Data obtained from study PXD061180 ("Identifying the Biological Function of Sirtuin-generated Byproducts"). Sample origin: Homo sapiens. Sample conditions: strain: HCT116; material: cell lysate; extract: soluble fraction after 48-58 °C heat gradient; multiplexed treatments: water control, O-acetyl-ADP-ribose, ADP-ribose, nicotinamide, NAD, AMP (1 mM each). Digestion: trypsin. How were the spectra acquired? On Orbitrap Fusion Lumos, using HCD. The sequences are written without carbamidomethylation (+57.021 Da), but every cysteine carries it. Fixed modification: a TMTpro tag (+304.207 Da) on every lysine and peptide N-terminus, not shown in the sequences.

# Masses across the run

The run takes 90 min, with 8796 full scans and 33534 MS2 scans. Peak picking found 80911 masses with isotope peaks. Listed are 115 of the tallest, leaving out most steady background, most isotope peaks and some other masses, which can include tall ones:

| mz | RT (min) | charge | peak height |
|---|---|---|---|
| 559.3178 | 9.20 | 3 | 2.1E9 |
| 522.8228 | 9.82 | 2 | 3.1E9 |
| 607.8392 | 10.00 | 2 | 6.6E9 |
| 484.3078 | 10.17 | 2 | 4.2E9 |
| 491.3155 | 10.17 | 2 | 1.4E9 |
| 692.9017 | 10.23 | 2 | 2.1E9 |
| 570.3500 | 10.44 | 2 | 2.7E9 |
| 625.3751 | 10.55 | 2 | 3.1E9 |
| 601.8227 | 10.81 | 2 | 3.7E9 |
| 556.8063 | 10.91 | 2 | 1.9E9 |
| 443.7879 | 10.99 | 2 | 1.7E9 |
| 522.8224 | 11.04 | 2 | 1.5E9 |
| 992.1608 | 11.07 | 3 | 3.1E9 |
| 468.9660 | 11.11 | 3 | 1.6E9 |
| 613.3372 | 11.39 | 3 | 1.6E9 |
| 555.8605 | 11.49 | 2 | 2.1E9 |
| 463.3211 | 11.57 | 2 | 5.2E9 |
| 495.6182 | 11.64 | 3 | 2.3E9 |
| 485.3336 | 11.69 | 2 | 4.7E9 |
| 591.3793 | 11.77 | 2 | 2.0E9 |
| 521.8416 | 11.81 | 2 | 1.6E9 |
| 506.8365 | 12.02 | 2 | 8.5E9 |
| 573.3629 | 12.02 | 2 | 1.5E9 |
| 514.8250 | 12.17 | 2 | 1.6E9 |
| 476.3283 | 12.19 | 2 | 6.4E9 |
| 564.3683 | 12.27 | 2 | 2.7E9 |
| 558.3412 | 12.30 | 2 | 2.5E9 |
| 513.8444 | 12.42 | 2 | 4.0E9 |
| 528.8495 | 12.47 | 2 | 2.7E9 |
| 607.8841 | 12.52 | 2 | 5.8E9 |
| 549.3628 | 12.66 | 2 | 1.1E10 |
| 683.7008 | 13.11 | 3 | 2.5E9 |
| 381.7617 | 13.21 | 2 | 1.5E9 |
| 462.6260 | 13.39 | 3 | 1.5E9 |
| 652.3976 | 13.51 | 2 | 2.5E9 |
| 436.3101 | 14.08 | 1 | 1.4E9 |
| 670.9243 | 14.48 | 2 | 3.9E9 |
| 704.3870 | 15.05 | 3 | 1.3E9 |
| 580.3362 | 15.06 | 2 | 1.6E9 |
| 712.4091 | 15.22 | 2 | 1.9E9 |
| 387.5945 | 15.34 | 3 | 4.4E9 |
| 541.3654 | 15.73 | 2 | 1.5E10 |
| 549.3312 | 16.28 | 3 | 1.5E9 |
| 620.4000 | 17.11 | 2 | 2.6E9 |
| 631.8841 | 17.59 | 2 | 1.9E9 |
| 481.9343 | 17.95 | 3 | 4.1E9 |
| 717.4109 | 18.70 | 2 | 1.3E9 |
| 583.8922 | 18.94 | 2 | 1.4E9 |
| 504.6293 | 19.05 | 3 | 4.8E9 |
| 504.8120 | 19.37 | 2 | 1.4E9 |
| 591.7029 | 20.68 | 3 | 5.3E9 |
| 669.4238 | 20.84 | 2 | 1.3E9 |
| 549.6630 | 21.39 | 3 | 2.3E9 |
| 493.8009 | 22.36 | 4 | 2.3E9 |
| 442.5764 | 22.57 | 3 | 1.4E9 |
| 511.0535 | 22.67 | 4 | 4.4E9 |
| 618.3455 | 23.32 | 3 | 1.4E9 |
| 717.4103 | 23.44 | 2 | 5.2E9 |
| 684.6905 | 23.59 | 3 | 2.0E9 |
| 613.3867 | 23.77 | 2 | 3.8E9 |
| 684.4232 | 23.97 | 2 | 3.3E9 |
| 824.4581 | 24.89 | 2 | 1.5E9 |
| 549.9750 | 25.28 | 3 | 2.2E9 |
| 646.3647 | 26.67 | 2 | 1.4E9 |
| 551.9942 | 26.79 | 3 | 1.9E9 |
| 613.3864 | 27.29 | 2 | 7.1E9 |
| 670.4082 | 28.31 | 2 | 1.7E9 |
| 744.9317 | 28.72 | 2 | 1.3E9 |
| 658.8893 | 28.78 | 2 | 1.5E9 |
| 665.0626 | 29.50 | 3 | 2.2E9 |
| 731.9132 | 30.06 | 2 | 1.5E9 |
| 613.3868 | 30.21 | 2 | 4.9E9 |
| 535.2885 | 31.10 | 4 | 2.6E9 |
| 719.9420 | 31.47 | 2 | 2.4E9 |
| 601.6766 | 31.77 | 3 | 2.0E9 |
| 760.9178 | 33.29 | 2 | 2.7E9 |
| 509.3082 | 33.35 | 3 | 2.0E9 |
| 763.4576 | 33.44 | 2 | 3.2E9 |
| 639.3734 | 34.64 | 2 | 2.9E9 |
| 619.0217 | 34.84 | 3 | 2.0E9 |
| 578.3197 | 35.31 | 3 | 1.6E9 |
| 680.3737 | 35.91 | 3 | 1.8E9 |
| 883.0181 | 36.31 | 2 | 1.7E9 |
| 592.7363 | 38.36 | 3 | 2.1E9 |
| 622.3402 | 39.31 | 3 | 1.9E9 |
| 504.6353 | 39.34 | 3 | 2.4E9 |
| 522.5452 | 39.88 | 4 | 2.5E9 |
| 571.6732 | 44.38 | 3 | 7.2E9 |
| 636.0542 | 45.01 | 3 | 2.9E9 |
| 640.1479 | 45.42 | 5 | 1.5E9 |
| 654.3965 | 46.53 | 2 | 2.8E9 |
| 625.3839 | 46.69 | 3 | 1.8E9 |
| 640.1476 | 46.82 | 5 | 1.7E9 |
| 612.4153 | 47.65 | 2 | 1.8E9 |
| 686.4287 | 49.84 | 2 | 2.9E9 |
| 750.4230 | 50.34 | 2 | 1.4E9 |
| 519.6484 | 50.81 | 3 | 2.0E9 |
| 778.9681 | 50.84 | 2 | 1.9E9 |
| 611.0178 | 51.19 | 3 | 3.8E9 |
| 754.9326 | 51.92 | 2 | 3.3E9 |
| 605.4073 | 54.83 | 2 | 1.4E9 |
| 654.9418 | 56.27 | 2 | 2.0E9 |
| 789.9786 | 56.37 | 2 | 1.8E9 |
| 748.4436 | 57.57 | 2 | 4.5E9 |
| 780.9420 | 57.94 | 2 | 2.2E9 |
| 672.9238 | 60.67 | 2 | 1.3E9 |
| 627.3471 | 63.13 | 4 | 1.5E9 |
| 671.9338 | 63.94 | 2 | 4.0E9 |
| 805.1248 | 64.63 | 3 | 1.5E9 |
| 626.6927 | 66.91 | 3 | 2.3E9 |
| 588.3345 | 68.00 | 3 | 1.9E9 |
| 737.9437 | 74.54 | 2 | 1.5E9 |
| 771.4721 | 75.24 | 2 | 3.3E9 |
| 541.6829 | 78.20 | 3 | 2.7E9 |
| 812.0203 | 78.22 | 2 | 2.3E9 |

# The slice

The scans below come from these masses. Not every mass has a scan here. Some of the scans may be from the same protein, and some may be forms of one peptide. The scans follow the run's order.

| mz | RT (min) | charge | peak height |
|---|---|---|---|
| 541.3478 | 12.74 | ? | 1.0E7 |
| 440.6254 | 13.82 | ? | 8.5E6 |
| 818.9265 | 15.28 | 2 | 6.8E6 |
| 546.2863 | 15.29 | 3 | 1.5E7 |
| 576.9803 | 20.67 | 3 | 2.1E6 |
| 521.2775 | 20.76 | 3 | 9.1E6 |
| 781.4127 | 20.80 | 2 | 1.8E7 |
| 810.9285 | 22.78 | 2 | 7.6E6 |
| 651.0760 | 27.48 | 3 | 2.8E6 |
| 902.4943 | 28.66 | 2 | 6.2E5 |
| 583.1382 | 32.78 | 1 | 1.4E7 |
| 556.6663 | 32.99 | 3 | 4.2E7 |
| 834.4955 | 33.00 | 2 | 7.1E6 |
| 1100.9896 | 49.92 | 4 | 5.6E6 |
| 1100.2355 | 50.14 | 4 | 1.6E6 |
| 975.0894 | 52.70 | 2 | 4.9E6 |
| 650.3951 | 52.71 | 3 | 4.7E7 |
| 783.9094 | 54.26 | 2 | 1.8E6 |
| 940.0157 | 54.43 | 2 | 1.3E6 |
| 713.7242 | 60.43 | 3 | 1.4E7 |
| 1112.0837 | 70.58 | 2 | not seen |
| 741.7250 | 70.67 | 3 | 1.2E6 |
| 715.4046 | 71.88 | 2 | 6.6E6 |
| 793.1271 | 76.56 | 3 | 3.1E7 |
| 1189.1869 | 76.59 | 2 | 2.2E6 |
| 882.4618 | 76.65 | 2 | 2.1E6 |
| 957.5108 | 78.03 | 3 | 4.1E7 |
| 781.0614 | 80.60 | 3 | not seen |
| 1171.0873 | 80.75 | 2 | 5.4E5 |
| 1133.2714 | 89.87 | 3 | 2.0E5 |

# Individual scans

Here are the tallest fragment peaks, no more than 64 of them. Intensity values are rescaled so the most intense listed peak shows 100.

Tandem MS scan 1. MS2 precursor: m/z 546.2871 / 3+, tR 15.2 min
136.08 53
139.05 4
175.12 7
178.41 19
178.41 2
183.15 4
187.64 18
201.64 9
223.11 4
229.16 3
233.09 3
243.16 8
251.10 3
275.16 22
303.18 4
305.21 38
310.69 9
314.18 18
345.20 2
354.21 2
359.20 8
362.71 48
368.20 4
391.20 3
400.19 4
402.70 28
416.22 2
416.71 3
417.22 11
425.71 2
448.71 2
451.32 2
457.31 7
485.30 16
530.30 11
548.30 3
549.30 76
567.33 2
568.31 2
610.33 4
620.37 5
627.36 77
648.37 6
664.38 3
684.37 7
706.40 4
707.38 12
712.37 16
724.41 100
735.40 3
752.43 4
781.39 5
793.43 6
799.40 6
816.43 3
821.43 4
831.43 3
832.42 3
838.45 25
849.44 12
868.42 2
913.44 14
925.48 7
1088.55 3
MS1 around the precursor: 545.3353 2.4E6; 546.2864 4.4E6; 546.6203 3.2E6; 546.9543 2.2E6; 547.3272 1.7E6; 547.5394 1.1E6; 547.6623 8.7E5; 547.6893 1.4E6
Match: PM(+15.99)YSNPPLNGAR (prob. 0.98)
Protein: Aspartate aminotransferase, mitochondrial (GOT2, P00505)
Peak assignments:
175.12,y1
303.18,y3
417.22,y4
530.30,y5
627.36,y6
314.18,y6(2+)
724.41,y7
362.71,y7(2+)
838.45,y8
925.48,y9
1088.55,y10
549.30,b2
712.37,b3
799.40,b4
913.44,b5
400.19,y4-NH3
610.33,y6-NH3
707.38,y7-NH3
821.43,y8-NH3
485.30,b2-CH4SO
648.37,b3-CH4SO
735.40,b4-CH4SO
781.39,b4-H2O
849.44,b5-CH4SO
684.37,a3
223.11,internal YS-CO
233.09,internal YS-H2O
251.10,internal YS
136.08,Y immonium
305.21,whole tag

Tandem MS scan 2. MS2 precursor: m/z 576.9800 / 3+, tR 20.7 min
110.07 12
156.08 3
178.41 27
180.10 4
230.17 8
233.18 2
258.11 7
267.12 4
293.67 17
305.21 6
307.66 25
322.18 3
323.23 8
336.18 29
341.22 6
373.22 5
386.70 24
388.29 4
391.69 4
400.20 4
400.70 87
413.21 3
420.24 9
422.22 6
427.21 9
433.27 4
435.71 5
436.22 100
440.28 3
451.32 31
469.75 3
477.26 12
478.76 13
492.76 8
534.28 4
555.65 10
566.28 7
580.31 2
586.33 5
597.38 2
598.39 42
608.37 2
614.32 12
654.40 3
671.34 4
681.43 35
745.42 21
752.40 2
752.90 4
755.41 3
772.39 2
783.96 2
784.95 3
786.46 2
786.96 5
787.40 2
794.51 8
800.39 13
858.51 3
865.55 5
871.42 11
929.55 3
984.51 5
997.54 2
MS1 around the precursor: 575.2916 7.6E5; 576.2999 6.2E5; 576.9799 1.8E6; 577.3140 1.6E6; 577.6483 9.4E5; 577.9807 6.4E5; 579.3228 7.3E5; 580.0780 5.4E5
Match: DGHGEAIM(+15.99)FK (prob. 0.99)
Protein: Protein-arginine deiminase type-2 (PADI2, Q9Y2J8)
Peak assignments:
451.32,y1
598.39,y2
745.42,y3
373.22,y3(2+)
858.51,y4
929.55,y5
420.24,b1
477.26,b2
614.32,b3
307.66,b3(2+)
671.34,b4
336.18,b4(2+)
800.39,b5
400.70,b5(2+)
871.42,b6
436.22,b6(2+)
984.51,b7
492.76,b7(2+)
566.28,b8(2+)
681.43,y3-CH4SO
341.22,y3-CH4SO(2+)
794.51,y4-CH4SO
865.55,y5-CH4SO
391.69,b5-H2O(2+)
427.21,b6-H2O(2+)
586.33,a3
772.39,a5
555.65,prec-CH4SO(3+)
258.11,internal GEA
110.07,H immonium
305.21,whole tag

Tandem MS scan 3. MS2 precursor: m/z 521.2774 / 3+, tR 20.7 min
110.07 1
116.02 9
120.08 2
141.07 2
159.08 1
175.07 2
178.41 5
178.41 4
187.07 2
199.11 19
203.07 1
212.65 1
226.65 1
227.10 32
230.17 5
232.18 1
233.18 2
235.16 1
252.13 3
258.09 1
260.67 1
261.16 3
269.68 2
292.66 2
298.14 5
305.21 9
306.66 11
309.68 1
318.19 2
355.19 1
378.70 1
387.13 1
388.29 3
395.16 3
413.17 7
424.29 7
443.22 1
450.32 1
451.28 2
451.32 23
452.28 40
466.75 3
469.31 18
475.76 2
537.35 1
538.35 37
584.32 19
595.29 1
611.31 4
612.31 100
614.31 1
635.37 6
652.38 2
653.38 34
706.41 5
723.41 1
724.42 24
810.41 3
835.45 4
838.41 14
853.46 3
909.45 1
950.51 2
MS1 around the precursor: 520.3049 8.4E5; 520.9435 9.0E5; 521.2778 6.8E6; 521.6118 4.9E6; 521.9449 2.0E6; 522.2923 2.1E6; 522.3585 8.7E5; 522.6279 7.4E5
Match: FCPEADSK (prob. 0.99)
Protein: Golgi apparatus protein 1 (GLG1, Q92896)
Peak assignments:
451.32,y1
538.35,y2
269.68,y2(2+)
653.38,y3
724.42,y4
853.46,y5
950.51,y6
475.76,y6(2+)
452.28,b1
612.31,b2
838.41,b4
909.45,b5
260.67,y2-H2O(2+)
635.37,y3-H2O
318.19,y3-H2O(2+)
706.41,y4-H2O
835.45,y5-H2O
466.75,y6-H2O(2+)
424.29,a1
584.32,a2
810.41,a4
159.08,internal AD-CO
175.07,internal DS-CO
187.07,internal AD
199.11,internal PE-CO
203.07,internal DS
227.10,internal PE
258.09,internal CP
298.14,internal PEA
387.13,internal CPE
413.17,internal PEAD
120.08,F immonium
305.21,whole tag

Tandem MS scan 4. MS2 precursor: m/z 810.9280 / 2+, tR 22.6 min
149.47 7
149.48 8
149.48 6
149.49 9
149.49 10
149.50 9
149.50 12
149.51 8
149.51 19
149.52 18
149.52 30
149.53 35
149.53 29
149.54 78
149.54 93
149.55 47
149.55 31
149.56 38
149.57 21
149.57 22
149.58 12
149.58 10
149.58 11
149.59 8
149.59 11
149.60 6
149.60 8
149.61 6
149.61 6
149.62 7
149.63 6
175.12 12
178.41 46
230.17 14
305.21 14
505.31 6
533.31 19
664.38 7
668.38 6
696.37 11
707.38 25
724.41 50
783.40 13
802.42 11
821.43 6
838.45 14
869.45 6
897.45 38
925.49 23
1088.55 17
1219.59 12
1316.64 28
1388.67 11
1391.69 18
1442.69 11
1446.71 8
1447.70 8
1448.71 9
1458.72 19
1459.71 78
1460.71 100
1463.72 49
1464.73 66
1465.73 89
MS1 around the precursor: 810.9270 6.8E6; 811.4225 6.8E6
Against scan 1, this peptide measures about 16.00 Da lighter. The peaks in common include scan 1's y1, y7, y8, y9 and y10. Moved by the same mass: scan 1's b2 to 533.31, b3 to 696.37, b4 to 783.40, b5 to 897.45.
Match: PMYSNPPLNGAR (prob. 0.99)
Protein: Aspartate aminotransferase, mitochondrial (GOT2, P00505)
Peak assignments:
175.12,y1
724.41,y7
838.45,y8
925.49,y9
1088.55,y10
1219.59,y11
533.31,b2
696.37,b3
783.40,b4
897.45,b5
707.38,y7-NH3
821.43,y8-NH3
505.31,a2
668.38,a3
869.45,a5
802.42,prec-NH3(2+)
305.21,whole tag

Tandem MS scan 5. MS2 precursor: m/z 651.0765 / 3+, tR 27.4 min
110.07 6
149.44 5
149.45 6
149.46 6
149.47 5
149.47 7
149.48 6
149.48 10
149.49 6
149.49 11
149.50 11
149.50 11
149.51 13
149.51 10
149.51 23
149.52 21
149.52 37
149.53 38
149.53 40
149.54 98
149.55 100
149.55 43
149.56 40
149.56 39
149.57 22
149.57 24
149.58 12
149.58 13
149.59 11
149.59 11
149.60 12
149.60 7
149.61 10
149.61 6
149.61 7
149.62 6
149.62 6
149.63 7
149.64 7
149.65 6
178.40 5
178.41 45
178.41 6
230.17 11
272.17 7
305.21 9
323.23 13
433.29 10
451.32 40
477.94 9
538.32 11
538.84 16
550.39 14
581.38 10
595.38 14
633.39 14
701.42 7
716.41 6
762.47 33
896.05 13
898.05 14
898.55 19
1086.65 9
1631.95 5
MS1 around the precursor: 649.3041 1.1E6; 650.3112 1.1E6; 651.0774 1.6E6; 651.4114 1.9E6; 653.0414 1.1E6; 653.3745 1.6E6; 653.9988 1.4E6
Match: KQPNLPDVK (prob. 0.90)
Protein: ATPase family gene 2 protein homolog A (AFG2A, Q8NB90)
Peak assignments:
451.32,y1
550.39,y2
762.47,y4
1086.65,y7
433.29,b2(2+)
538.84,b4(2+)
595.38,b5(2+)
701.42,b7(2+)
305.21,whole tag

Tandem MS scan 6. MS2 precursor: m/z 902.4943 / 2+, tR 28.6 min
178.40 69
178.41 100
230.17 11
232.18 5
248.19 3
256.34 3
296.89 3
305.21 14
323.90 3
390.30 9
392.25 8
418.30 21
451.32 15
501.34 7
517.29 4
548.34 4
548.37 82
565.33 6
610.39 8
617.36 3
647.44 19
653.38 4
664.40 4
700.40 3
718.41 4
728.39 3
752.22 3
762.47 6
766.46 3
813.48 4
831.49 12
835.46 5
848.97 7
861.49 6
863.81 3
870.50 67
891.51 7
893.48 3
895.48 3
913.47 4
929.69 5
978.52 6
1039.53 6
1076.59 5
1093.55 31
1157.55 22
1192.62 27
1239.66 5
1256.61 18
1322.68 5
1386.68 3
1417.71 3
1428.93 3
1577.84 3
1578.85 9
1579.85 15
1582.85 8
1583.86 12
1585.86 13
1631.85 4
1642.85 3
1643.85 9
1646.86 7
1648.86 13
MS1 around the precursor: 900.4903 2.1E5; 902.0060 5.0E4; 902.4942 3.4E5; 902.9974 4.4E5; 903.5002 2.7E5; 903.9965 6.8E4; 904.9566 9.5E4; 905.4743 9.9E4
Match: LM(+15.99)YGQEDVPK (prob. 0.99)
Protein: Large ribosomal subunit protein mL45 (MRPL45, Q9BRJ2)
Peak assignments:
451.32,y1
548.37,y2
647.44,y3
762.47,y4
891.51,y5
1076.59,y7
1239.66,y8
1386.68,y9
418.30,b1
565.33,b2
728.39,b3
913.47,b5
1157.55,b7
1256.61,b8
1322.68,y9-CH4SO
501.34,b2-CH4SO
664.40,b3-CH4SO
978.52,b6-CH4SO
1093.55,b7-CH4SO
1192.62,b8-CH4SO
390.30,a1
700.40,a3
870.50,prec-CH4SO(2+)
893.48,prec-H2O(2+)
305.21,whole tag

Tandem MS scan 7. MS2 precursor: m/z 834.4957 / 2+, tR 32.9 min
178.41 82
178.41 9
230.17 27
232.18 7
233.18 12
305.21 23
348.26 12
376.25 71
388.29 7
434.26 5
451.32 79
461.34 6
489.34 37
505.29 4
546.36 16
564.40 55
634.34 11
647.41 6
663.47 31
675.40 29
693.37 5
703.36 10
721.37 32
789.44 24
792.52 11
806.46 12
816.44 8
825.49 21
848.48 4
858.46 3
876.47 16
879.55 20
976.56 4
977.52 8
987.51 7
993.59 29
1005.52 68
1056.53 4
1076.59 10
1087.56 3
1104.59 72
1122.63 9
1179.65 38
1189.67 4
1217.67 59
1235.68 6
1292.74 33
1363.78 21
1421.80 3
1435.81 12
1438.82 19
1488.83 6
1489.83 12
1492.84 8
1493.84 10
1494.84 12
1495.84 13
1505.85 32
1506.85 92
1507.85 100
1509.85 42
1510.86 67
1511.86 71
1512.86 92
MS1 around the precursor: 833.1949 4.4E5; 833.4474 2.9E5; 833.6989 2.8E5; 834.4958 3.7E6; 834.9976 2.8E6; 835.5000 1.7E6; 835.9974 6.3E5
Match: ALGENSEVLK (prob. 0.99)
Protein: Aspartate aminotransferase, mitochondrial (GOT2, P00505)
Peak assignments:
451.32,y1
564.40,y2
663.47,y3
792.52,y4
879.55,y5
993.59,y6
1122.63,y7
1179.65,y8
1292.74,y9
376.25,b1
489.34,b2
546.36,b3
675.40,b4
789.44,b5
876.47,b6
1005.52,b7
1104.59,b8
1217.67,b9
976.56,y6-NH3
858.46,b6-H2O
987.51,b7-H2O
1087.56,b8-NH3
348.26,a1
461.34,a2
647.41,a4
848.48,a6
977.52,a7
1076.59,a8
1189.67,a9
825.49,prec-H2O(2+)
305.21,whole tag

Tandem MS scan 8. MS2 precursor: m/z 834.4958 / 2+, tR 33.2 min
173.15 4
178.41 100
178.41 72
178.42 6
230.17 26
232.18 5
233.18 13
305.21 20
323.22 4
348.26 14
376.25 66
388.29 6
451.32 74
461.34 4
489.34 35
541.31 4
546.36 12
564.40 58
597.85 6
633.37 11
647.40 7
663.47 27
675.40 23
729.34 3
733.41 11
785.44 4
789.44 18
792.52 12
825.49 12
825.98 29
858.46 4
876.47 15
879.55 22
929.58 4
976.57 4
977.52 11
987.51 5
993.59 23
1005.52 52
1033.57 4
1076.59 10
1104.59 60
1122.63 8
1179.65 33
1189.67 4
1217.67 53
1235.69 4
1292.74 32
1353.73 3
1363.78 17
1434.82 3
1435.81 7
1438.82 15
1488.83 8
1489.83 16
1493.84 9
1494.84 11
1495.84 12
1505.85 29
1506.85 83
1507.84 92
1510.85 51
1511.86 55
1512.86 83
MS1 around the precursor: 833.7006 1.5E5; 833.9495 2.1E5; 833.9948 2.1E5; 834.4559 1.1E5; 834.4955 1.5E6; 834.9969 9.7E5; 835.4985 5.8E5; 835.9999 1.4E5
Same precursor as scan 7 and at about the same time. The peaks in common include scan 7's y2, y3, y4, y5, y6, y7, y8 and y9.
Match: ALGENSEVLK (prob. 0.99)
Protein: Aspartate aminotransferase, mitochondrial (GOT2, P00505)
Peak assignments:
451.32,y1
564.40,y2
663.47,y3
792.52,y4
879.55,y5
993.59,y6
1122.63,y7
1179.65,y8
1292.74,y9
376.25,b1
489.34,b2
546.36,b3
675.40,b4
789.44,b5
876.47,b6
1005.52,b7
1104.59,b8
1217.67,b9
976.57,y6-NH3
858.46,b6-H2O
987.51,b7-H2O
348.26,a1
461.34,a2
647.40,a4
977.52,a7
1076.59,a8
825.49,prec-H2O(2+)
825.98,prec-NH3(2+)
305.21,whole tag

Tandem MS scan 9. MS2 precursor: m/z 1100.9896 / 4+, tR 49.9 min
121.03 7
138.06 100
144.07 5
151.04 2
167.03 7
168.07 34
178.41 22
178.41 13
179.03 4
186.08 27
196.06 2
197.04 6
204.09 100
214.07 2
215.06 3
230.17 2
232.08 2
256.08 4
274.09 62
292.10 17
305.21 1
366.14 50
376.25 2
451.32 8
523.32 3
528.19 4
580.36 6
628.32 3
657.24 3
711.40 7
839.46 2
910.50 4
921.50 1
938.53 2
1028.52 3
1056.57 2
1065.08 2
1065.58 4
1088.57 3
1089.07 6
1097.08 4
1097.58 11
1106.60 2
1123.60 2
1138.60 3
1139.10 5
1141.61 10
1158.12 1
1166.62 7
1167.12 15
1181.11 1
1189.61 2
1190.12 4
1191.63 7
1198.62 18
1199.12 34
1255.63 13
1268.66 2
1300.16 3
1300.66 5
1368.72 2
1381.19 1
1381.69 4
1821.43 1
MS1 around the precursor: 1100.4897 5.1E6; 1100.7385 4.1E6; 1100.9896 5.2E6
Match: AFNSTLPTM(+15.99)AQMEK, glycosylated (about 2206 Da of glycan, composition uncertain), taking the precursor as the M+2 isotope peak (prob. 0.90)
Protein: CD44 antigen (CD44, P16070)
Peak assignments:
451.32,y1
580.36,y2
711.40,y3
839.46,y4
910.50,y5
1255.63,y8
628.32,y8(2+)
1368.72,y9
376.25,b1
523.32,b2
938.53,b6
1191.63,y8-CH4SO
921.50,b6-NH3
138.06,HexNAc fragment oxonium
144.07,HexNAc fragment oxonium
168.07,HexNAc-2H2O oxonium
186.08,HexNAc-H2O oxonium
204.09,HexNAc oxonium
274.09,NeuAc-H2O oxonium
292.10,NeuAc oxonium
366.14,HexHexNAc oxonium
528.19,Hex2HexNAc oxonium
657.24,HexHexNAcNeuAc oxonium
1097.08,Y0(2+)
1198.62,Y1(2+)
1300.16,Y2(2+)
1381.19,Y3(2+)
305.21,whole tag
1097.58,Y0(2+) M+1
1199.12,Y1(2+) M+1
1300.66,Y2(2+) M+1
1381.69,Y3(2+) M+1

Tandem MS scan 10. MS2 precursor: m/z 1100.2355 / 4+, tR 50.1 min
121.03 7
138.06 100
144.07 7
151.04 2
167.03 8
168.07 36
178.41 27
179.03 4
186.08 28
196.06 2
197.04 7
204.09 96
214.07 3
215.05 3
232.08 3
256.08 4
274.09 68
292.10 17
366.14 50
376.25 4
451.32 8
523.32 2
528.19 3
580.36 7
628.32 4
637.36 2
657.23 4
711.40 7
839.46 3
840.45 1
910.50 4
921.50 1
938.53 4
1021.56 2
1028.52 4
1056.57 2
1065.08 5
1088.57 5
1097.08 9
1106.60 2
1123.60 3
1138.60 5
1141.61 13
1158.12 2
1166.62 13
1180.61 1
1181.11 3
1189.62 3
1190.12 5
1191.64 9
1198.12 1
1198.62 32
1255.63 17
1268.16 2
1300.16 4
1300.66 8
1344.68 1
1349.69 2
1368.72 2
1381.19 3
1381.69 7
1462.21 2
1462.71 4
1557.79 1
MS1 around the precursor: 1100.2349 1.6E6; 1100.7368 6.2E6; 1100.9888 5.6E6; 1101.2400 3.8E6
Match: AFN(+2204.77)STLPTM(+15.99)AQMEK (prob. 0.90)
Protein: CD44 antigen (CD44, P16070)
Peak assignments:
451.32,y1
580.36,y2
711.40,y3
839.46,y4
910.50,y5
1255.63,y8
628.32,y8(2+)
1368.72,y9
376.25,b1
523.32,b2
637.36,b3
938.53,b6
1191.64,y8-CH4SO
921.50,b6-NH3
138.06,HexNAc fragment oxonium
144.07,HexNAc fragment oxonium
168.07,HexNAc-2H2O oxonium
186.08,HexNAc-H2O oxonium
204.09,HexNAc oxonium
274.09,NeuAc-H2O oxonium
292.10,NeuAc oxonium
366.14,HexHexNAc oxonium
528.19,Hex2HexNAc oxonium
657.23,HexHexNAcNeuAc oxonium
1097.08,Y0(2+)
1198.62,Y1(2+)
1300.16,Y2(2+)
1381.19,Y3(2+)
1462.21,Y4(2+)
1300.66,Y2(2+) M+1
1381.69,Y3(2+) M+1
1462.71,Y4(2+) M+1

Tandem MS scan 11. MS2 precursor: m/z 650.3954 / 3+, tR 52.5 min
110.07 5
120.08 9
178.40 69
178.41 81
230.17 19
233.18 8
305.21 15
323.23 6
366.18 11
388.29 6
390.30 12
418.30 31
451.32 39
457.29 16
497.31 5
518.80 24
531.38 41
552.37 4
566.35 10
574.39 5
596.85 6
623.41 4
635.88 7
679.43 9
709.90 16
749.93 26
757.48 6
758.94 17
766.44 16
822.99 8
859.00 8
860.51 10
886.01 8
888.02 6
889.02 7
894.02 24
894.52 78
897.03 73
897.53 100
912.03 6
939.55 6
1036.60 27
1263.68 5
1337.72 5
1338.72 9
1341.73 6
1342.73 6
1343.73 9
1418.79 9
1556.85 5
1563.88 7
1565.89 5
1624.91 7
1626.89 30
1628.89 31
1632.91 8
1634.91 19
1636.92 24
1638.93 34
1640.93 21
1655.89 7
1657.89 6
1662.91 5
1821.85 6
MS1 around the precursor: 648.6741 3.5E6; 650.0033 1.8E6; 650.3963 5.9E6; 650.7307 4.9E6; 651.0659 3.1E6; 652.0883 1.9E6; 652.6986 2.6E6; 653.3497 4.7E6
Match: LLPERPPYLDK (prob. 0.99)
Protein: ERBB receptor feedback inhibitor 1 (ERRFI1, Q9UJM3)
Peak assignments:
451.32,y1
566.35,y2
679.43,y3
939.55,y5
1036.60,y6
518.80,y6(2+)
596.85,y7(2+)
1418.79,y9
709.90,y9(2+)
766.44,y10(2+)
418.30,b1
531.38,b2
757.48,b4
457.29,b5(2+)
635.88,b8(2+)
749.93,b10(2+)
497.31,b6-NH3(2+)
390.30,a1
305.21,whole tag

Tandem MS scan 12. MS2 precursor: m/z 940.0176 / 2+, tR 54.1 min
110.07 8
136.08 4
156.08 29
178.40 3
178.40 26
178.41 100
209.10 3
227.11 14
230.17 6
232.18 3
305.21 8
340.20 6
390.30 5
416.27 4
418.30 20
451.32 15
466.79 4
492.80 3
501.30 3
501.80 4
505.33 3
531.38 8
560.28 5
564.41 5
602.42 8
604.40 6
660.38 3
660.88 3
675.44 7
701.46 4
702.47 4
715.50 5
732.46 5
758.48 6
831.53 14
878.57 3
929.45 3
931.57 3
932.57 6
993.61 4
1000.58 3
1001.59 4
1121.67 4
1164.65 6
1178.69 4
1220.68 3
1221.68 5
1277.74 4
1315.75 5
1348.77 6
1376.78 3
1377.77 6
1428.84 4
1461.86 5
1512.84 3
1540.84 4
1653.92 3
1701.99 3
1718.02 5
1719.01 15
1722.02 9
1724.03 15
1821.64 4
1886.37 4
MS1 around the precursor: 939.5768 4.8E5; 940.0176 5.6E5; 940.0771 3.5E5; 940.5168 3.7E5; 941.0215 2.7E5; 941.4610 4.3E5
Match: ISVAGVTSSNVGYLAH (prob. 0.99)
Protein: Aspartate aminotransferase, mitochondrial (GOT2, P00505)
Peak assignments:
156.08,y1
227.11,y2
340.20,y3
560.28,y5
418.30,b1
505.33,b2
604.40,b3
675.44,b4
732.46,b5
831.53,b6
932.57,b7
1220.68,b10
1376.78,b12
209.10,y2-H2O
929.45,y9-H2O
1001.59,b8-H2O
390.30,a1
1348.77,a12
110.07,H immonium
136.08,Y immonium
305.21,whole tag

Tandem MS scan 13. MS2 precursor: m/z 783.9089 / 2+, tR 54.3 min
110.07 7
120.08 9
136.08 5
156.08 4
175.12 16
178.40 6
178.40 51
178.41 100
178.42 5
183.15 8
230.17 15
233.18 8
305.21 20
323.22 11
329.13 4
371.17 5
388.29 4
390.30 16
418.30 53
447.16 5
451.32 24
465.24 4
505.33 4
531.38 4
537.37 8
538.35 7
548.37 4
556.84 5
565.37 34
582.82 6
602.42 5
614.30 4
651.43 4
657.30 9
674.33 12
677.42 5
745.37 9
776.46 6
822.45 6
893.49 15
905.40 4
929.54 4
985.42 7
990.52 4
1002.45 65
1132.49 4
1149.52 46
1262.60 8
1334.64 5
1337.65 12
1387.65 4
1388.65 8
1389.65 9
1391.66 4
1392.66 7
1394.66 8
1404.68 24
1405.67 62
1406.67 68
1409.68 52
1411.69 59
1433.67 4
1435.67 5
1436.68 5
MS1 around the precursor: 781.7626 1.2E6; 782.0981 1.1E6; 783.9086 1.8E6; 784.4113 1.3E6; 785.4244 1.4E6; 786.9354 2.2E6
Match: LFPCAPLCER (prob. 0.99)
Protein: ERBB receptor feedback inhibitor 1 (ERRFI1, Q9UJM3)
Peak assignments:
175.12,y1
674.33,y5
745.37,y6
905.40,y7
1002.45,y8
1149.52,y9
418.30,b1
565.37,b2
822.45,b4
893.49,b5
447.16,y3-NH3
657.30,y5-NH3
985.42,y8-NH3
1132.49,y9-NH3
390.30,a1
537.37,a2
329.13,internal PCA
371.17,internal PLC
120.08,F immonium
305.21,whole tag

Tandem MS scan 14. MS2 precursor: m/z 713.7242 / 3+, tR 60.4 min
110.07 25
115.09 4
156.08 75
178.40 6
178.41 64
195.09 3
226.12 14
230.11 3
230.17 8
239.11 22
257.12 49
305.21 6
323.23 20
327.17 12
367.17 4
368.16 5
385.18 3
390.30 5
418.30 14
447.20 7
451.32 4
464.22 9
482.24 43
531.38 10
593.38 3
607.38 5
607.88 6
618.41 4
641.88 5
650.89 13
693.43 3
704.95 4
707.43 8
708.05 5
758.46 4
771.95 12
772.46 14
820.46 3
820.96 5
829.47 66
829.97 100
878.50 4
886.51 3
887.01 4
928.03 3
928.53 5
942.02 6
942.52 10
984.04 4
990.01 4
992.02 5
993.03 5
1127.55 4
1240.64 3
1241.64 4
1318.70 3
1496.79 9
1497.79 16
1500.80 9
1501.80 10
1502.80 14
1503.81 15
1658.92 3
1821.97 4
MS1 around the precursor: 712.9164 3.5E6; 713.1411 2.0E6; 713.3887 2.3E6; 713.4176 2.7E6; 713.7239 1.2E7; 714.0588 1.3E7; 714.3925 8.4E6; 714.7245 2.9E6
Match: unknown

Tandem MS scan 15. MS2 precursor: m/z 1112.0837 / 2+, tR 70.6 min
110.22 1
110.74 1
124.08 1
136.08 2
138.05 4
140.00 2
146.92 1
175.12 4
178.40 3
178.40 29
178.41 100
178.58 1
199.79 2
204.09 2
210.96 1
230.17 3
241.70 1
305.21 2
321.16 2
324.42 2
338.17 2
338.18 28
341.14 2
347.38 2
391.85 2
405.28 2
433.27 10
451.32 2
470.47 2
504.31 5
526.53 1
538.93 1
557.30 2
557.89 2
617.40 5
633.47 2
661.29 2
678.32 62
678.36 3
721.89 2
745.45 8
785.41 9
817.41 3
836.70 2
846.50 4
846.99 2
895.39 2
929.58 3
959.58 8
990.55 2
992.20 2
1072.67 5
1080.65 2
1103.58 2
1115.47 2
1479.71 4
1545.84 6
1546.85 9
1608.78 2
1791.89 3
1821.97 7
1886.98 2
Match: QALQTLIQETDPGADYR (prob. 0.99)
Protein: Golgi apparatus protein 1 (GLG1, Q92896)
Peak assignments:
175.12,y1
338.18,y2
678.32,y6
433.27,b1
504.31,b2
617.40,b3
745.45,b4
846.50,b5
959.58,b6
1072.67,b7
1545.84,b11
321.16,y2-NH3
661.29,y6-NH3
405.28,a1
341.14,internal DPGA
136.08,Y immonium
305.21,whole tag
1546.85,b11 M+1

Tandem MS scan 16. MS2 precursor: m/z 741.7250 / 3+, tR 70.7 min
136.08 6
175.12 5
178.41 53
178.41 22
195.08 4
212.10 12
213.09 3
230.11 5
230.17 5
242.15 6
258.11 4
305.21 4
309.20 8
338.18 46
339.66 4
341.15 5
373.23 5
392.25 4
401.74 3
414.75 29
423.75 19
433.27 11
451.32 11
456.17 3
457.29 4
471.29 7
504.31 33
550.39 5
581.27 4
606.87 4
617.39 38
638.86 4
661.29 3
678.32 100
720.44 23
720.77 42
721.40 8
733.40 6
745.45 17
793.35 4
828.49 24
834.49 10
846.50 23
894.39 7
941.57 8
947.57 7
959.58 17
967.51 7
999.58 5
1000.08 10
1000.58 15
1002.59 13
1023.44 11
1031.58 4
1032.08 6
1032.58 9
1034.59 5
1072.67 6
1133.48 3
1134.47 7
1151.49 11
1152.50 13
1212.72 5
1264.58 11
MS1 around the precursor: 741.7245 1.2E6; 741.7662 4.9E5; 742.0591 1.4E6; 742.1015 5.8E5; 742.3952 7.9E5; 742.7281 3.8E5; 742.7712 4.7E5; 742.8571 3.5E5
Same neutral mass as scan 15, at another charge and at about the same time. The peaks in common include scan 15's b3, b4, b5, b6, b7, y1, y2 and y6.
Match: QALQTLIQETDPGADYR (prob. 0.99)
Protein: Golgi apparatus protein 1 (GLG1, Q92896)
Peak assignments:
175.12,y1
338.18,y2
581.27,y5
678.32,y6
339.66,y6(2+)
793.35,y7
894.39,y8
1023.44,y9
1151.49,y10
1264.58,y11
433.27,b1
504.31,b2
617.39,b3
745.45,b4
846.50,b5
959.58,b6
1072.67,b7
661.29,y6-NH3
1133.48,y10-H2O
1134.47,y10-NH3
828.49,b5-H2O
941.57,b6-H2O
212.10,internal QT-H2O
213.09,internal DP
230.11,internal QT
242.15,internal LQ
258.11,internal QE
341.15,internal DPGA
136.08,Y immonium
305.21,whole tag
1152.50,y10 M+1

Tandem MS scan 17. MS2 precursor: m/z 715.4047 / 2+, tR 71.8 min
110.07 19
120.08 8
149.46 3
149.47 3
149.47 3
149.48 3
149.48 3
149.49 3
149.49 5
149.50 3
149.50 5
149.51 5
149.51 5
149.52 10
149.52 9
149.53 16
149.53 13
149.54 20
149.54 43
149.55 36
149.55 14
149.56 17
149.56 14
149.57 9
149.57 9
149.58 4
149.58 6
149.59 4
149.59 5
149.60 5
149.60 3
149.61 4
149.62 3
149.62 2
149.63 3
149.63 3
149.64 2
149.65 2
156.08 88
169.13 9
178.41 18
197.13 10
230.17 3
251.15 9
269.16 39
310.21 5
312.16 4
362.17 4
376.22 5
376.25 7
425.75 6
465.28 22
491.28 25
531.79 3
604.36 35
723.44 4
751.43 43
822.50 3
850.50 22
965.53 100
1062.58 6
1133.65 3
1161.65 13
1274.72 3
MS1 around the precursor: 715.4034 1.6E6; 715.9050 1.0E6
Match: ADIFVDPVLH (prob. 0.99)
Protein: Golgi apparatus protein 1 (GLG1, Q92896)
Peak assignments:
156.08,y1
269.16,y2
465.28,y4
376.25,b1
491.28,b2
604.36,b3
751.43,b4
850.50,b5
965.53,b6
1062.58,b7
1161.65,b8
1274.72,b9
251.15,y2-H2O
723.44,a4
822.50,a5
1133.65,a8
169.13,internal PV-CO
197.13,internal PV
310.21,internal PVL
312.16,internal VDP
362.17,internal FVD
110.07,H immonium
120.08,F immonium

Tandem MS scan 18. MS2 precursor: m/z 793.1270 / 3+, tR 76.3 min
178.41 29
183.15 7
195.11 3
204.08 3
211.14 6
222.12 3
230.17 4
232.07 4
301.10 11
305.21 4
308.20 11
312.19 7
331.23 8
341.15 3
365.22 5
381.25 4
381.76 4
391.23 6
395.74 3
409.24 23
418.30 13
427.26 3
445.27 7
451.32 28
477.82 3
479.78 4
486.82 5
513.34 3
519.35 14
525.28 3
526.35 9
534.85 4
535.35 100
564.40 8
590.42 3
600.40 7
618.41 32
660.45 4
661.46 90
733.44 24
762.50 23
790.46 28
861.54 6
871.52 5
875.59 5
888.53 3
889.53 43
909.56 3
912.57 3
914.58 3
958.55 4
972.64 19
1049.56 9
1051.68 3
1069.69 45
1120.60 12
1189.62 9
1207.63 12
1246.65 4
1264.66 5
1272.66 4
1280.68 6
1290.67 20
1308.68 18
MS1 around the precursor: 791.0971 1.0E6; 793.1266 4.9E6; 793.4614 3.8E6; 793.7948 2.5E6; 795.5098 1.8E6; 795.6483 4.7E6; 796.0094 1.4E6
Match: LTVN(+0.98)GVCASTPPLTPIK (prob. 0.99)
Protein: ERBB receptor feedback inhibitor 1 (ERRFI1, Q9UJM3)
Peak assignments:
451.32,y1
564.40,y2
661.46,y3
331.23,y3(2+)
762.50,y4
381.76,y4(2+)
875.59,y5
972.64,y6
486.82,y6(2+)
1069.69,y7
535.35,y7(2+)
418.30,b1
519.35,b2
618.41,b3
733.44,b4
790.46,b5
889.53,b6
1049.56,b7
1120.60,b8
1207.63,b9
1308.68,b10
477.82,y6-H2O(2+)
1051.68,y7-H2O
526.35,y7-H2O(2+)
600.40,b3-H2O
871.52,b6-H2O
1189.62,b9-H2O
1290.67,b10-H2O
590.42,a3
861.54,a6
1280.68,a10
183.15,internal PL-CO
195.11,internal PP
204.08,internal CA-CO
211.14,internal PL
232.07,internal CA
308.20,internal PPL
312.19,internal PLT
409.24,internal TPPL
305.21,whole tag

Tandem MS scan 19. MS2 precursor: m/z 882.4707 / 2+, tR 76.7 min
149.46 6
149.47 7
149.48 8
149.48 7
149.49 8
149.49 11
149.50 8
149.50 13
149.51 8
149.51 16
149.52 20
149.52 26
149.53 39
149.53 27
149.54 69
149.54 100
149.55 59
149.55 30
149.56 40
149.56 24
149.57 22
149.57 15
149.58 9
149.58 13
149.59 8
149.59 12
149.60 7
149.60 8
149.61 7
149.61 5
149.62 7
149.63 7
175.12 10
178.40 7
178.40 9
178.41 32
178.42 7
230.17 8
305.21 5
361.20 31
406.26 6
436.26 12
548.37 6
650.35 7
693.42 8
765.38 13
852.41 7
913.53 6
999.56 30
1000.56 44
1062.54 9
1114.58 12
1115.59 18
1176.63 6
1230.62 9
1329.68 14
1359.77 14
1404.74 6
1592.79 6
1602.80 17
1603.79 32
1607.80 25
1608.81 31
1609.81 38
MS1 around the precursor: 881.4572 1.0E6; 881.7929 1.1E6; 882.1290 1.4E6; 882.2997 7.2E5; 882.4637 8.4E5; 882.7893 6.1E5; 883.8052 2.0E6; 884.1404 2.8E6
Match: MVDDSPLIVEWR (prob. 0.90)
Protein: Geranylgeranyl transferase type-2 subunit alpha (RABGGTA, Q92696)
Peak assignments:
175.12,y1
361.20,y2
999.56,y8
1114.58,y9
436.26,b1
650.35,b3
765.38,b4
852.41,b5
1062.54,b7
305.21,whole tag

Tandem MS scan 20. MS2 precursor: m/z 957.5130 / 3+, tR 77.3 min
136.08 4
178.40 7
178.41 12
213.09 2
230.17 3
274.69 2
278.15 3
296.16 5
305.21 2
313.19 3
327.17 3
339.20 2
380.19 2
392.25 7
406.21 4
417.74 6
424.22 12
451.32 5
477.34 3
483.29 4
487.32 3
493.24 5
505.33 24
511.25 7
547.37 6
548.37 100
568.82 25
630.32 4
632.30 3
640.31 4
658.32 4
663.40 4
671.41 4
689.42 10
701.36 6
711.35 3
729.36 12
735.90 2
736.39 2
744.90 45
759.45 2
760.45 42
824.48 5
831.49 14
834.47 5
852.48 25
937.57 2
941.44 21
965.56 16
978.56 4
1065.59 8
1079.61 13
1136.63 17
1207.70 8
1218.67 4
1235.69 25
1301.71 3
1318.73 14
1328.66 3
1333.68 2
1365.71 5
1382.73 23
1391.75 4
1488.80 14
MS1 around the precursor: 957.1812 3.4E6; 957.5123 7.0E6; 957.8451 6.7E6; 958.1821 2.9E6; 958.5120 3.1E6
Match: SLPSYLNGVM(+15.99)PPTQSFAPDPK (prob. 0.99)
Protein: ERBB receptor feedback inhibitor 1 (ERRFI1, Q9UJM3)
Peak assignments:
451.32,y1
548.37,y2
274.69,y2(2+)
663.40,y3
760.45,y4
831.49,y5
978.56,y6
1065.59,y7
1391.75,y10
1488.80,y11
744.90,y11(2+)
392.25,b1
505.33,b2
689.42,b4
852.48,b5
965.56,b6
1079.61,b7
1136.63,b8
1235.69,b9
1382.73,b10
735.90,y11-H2O(2+)
736.39,y11-NH3(2+)
487.32,b2-H2O
671.41,b4-H2O
834.47,b5-H2O
1218.67,b9-NH3
1318.73,b10-CH4SO
1365.71,b10-NH3
477.34,a2
824.48,a5
937.57,a6
1207.70,a9
213.09,internal PD
278.15,internal PPT-H2O
296.16,internal PPT
327.17,internal PTQ
424.22,internal PPTQ
511.25,internal PPTQS
632.30,internal PSYLNG
658.32,internal PPTQSF
136.08,Y immonium
305.21,whole tag

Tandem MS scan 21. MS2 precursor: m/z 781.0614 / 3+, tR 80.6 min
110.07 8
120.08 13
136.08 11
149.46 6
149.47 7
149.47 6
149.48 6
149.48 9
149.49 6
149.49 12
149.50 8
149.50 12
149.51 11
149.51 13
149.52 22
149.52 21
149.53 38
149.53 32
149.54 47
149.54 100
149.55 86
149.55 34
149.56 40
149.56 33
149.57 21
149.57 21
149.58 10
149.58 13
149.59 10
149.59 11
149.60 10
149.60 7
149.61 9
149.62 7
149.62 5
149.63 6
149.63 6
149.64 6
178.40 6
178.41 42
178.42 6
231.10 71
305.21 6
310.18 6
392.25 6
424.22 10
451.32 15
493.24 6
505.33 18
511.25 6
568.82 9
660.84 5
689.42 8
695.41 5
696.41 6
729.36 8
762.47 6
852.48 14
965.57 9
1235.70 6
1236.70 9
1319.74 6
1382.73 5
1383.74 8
Against scan 20, the neutral mass is about 529.35 Da lighter. The peaks in common include that scan's b1, b2, b4, b5, b6, b9 and b10. Shifted by that mass: scan 20's y4 to 231.10 (y2 here).
Match: SLPSYLNGVM(+15.99)PPTQSFAPD (prob. 0.85); anything else (prob. 0.15)
Protein: ERBB receptor feedback inhibitor 1 (ERRFI1, Q9UJM3)
Peak assignments:
231.10,y2
392.25,b1
505.33,b2
689.42,b4
852.48,b5
965.57,b6
1235.70,b9
1382.73,b10
120.08,F immonium
136.08,Y immonium
305.21,whole tag
1236.70,b9 M+1
1383.74,b10 M+1

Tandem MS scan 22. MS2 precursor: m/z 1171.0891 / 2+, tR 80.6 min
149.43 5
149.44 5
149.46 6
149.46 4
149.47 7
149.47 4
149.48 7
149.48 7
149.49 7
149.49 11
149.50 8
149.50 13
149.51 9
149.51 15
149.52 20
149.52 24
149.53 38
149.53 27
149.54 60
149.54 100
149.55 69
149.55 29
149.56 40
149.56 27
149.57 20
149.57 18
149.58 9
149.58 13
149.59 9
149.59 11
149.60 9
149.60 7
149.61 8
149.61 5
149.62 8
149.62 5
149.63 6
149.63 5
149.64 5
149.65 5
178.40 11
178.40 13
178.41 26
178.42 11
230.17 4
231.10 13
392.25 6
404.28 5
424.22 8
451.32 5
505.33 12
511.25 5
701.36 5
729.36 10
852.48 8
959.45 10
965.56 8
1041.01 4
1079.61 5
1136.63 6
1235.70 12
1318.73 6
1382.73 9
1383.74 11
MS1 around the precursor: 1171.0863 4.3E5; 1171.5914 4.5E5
Same neutral mass as scan 21, at another charge and at about the same time. Shared peaks include scan 21's b1, b2, b5, b6, b9, b10 and y2.
Match: SLPSYLNGVM(+15.99)PPTQSFAPD (prob. 0.85); anything else (prob. 0.15)
Protein: ERBB receptor feedback inhibitor 1 (ERRFI1, Q9UJM3)
Peak assignments:
231.10,y2
959.45,y9
392.25,b1
505.33,b2
852.48,b5
965.56,b6
1079.61,b7
1136.63,b8
1235.70,b9
1382.73,b10
1318.73,b10-CH4SO
1383.74,b10 M+1

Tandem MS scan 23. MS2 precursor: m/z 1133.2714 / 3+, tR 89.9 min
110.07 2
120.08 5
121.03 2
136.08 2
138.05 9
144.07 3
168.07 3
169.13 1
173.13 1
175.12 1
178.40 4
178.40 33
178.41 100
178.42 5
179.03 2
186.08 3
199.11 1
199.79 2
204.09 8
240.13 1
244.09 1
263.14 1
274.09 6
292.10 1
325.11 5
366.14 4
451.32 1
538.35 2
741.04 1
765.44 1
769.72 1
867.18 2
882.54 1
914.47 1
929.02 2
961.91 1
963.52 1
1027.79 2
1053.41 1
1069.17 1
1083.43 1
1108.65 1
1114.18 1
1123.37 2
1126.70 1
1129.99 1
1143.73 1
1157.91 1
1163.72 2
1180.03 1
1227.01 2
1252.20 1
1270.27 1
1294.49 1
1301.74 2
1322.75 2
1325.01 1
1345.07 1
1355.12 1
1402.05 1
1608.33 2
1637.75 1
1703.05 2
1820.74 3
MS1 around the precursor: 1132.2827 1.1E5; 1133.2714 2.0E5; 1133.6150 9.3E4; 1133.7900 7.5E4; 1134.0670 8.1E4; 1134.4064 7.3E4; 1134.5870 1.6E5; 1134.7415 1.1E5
Match: not identified

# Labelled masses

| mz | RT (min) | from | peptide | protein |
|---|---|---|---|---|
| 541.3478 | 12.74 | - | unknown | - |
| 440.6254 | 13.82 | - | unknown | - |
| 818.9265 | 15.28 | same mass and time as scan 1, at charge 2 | PM(+15.99)YSNPPLNGAR | GOT2 |
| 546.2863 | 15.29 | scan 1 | PM(+15.99)YSNPPLNGAR | GOT2 |
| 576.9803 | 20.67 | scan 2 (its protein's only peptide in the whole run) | DGHGEAIM(+15.99)FK | PADI2 (rests on one peptide) |
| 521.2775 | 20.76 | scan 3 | FCPEADSK | GLG1 |
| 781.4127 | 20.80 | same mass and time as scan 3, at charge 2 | FCPEADSK | GLG1 |
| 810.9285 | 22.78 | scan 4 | PMYSNPPLNGAR | GOT2 |
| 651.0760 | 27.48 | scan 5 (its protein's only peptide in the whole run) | KQPNLPDVK | AFG2A (rests on one peptide) |
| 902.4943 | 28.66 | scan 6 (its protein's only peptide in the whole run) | LM(+15.99)YGQEDVPK | MRPL45 (rests on one peptide) |
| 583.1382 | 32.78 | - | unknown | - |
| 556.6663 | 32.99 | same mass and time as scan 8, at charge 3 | ALGENSEVLK | GOT2 |
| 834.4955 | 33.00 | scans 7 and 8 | ALGENSEVLK | GOT2 |
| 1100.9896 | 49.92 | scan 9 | AFNSTLPTM(+15.99)AQMEK with an N-glycan of about 2206 Da, composition not settled, taking the precursor as the M+2 isotope peak | CD44 |
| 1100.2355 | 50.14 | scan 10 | AFN(+2204.77)STLPTM(+15.99)AQMEK | CD44 |
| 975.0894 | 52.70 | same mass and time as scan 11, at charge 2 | LLPERPPYLDK | ERRFI1 |
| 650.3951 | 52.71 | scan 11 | LLPERPPYLDK | ERRFI1 |
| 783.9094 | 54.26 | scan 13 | LFPCAPLCER | ERRFI1 |
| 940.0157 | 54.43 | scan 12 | ISVAGVTSSNVGYLAH | GOT2 |
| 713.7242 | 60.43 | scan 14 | unknown | - |
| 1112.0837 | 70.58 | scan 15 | QALQTLIQETDPGADYR | GLG1 |
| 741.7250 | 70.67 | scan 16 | QALQTLIQETDPGADYR | GLG1 |
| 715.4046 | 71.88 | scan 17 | ADIFVDPVLH | GLG1 |
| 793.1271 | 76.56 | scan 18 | LTVN(+0.98)GVCASTPPLTPIK | ERRFI1 |
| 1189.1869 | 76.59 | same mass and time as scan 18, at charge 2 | LTVN(+0.98)GVCASTPPLTPIK | ERRFI1 |
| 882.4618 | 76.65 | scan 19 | MVDDSPLIVEWR | RABGGTA |
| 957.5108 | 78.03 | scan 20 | SLPSYLNGVM(+15.99)PPTQSFAPDPK | ERRFI1 |
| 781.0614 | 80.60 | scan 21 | SLPSYLNGVM(+15.99)PPTQSFAPD | ERRFI1 |
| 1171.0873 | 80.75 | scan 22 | SLPSYLNGVM(+15.99)PPTQSFAPD | ERRFI1 |
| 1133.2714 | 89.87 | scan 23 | unknown | - |

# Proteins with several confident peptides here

- Scans 1, 4, 7, 8 and 12: 3 peptides of Aspartate aminotransferase, mitochondrial (GOT2, P00505). These scans cover residues 113-122, 314-325 and 408-423 of its 430 residues.
- Scans 3, 15, 16 and 17: 3 peptides of Golgi apparatus protein 1 (GLG1, Q92896). These scans cover residues 482-498, 891-898 and 1059-1068 of its 1179 residues.
- Scans 11, 13, 18, 20, 21 and 22: 5 peptides of ERBB receptor feedback inhibitor 1 (ERRFI1, Q9UJM3). These scans cover residues 118-134, 139-148, 337-357 and 396-406 of its 462 residues.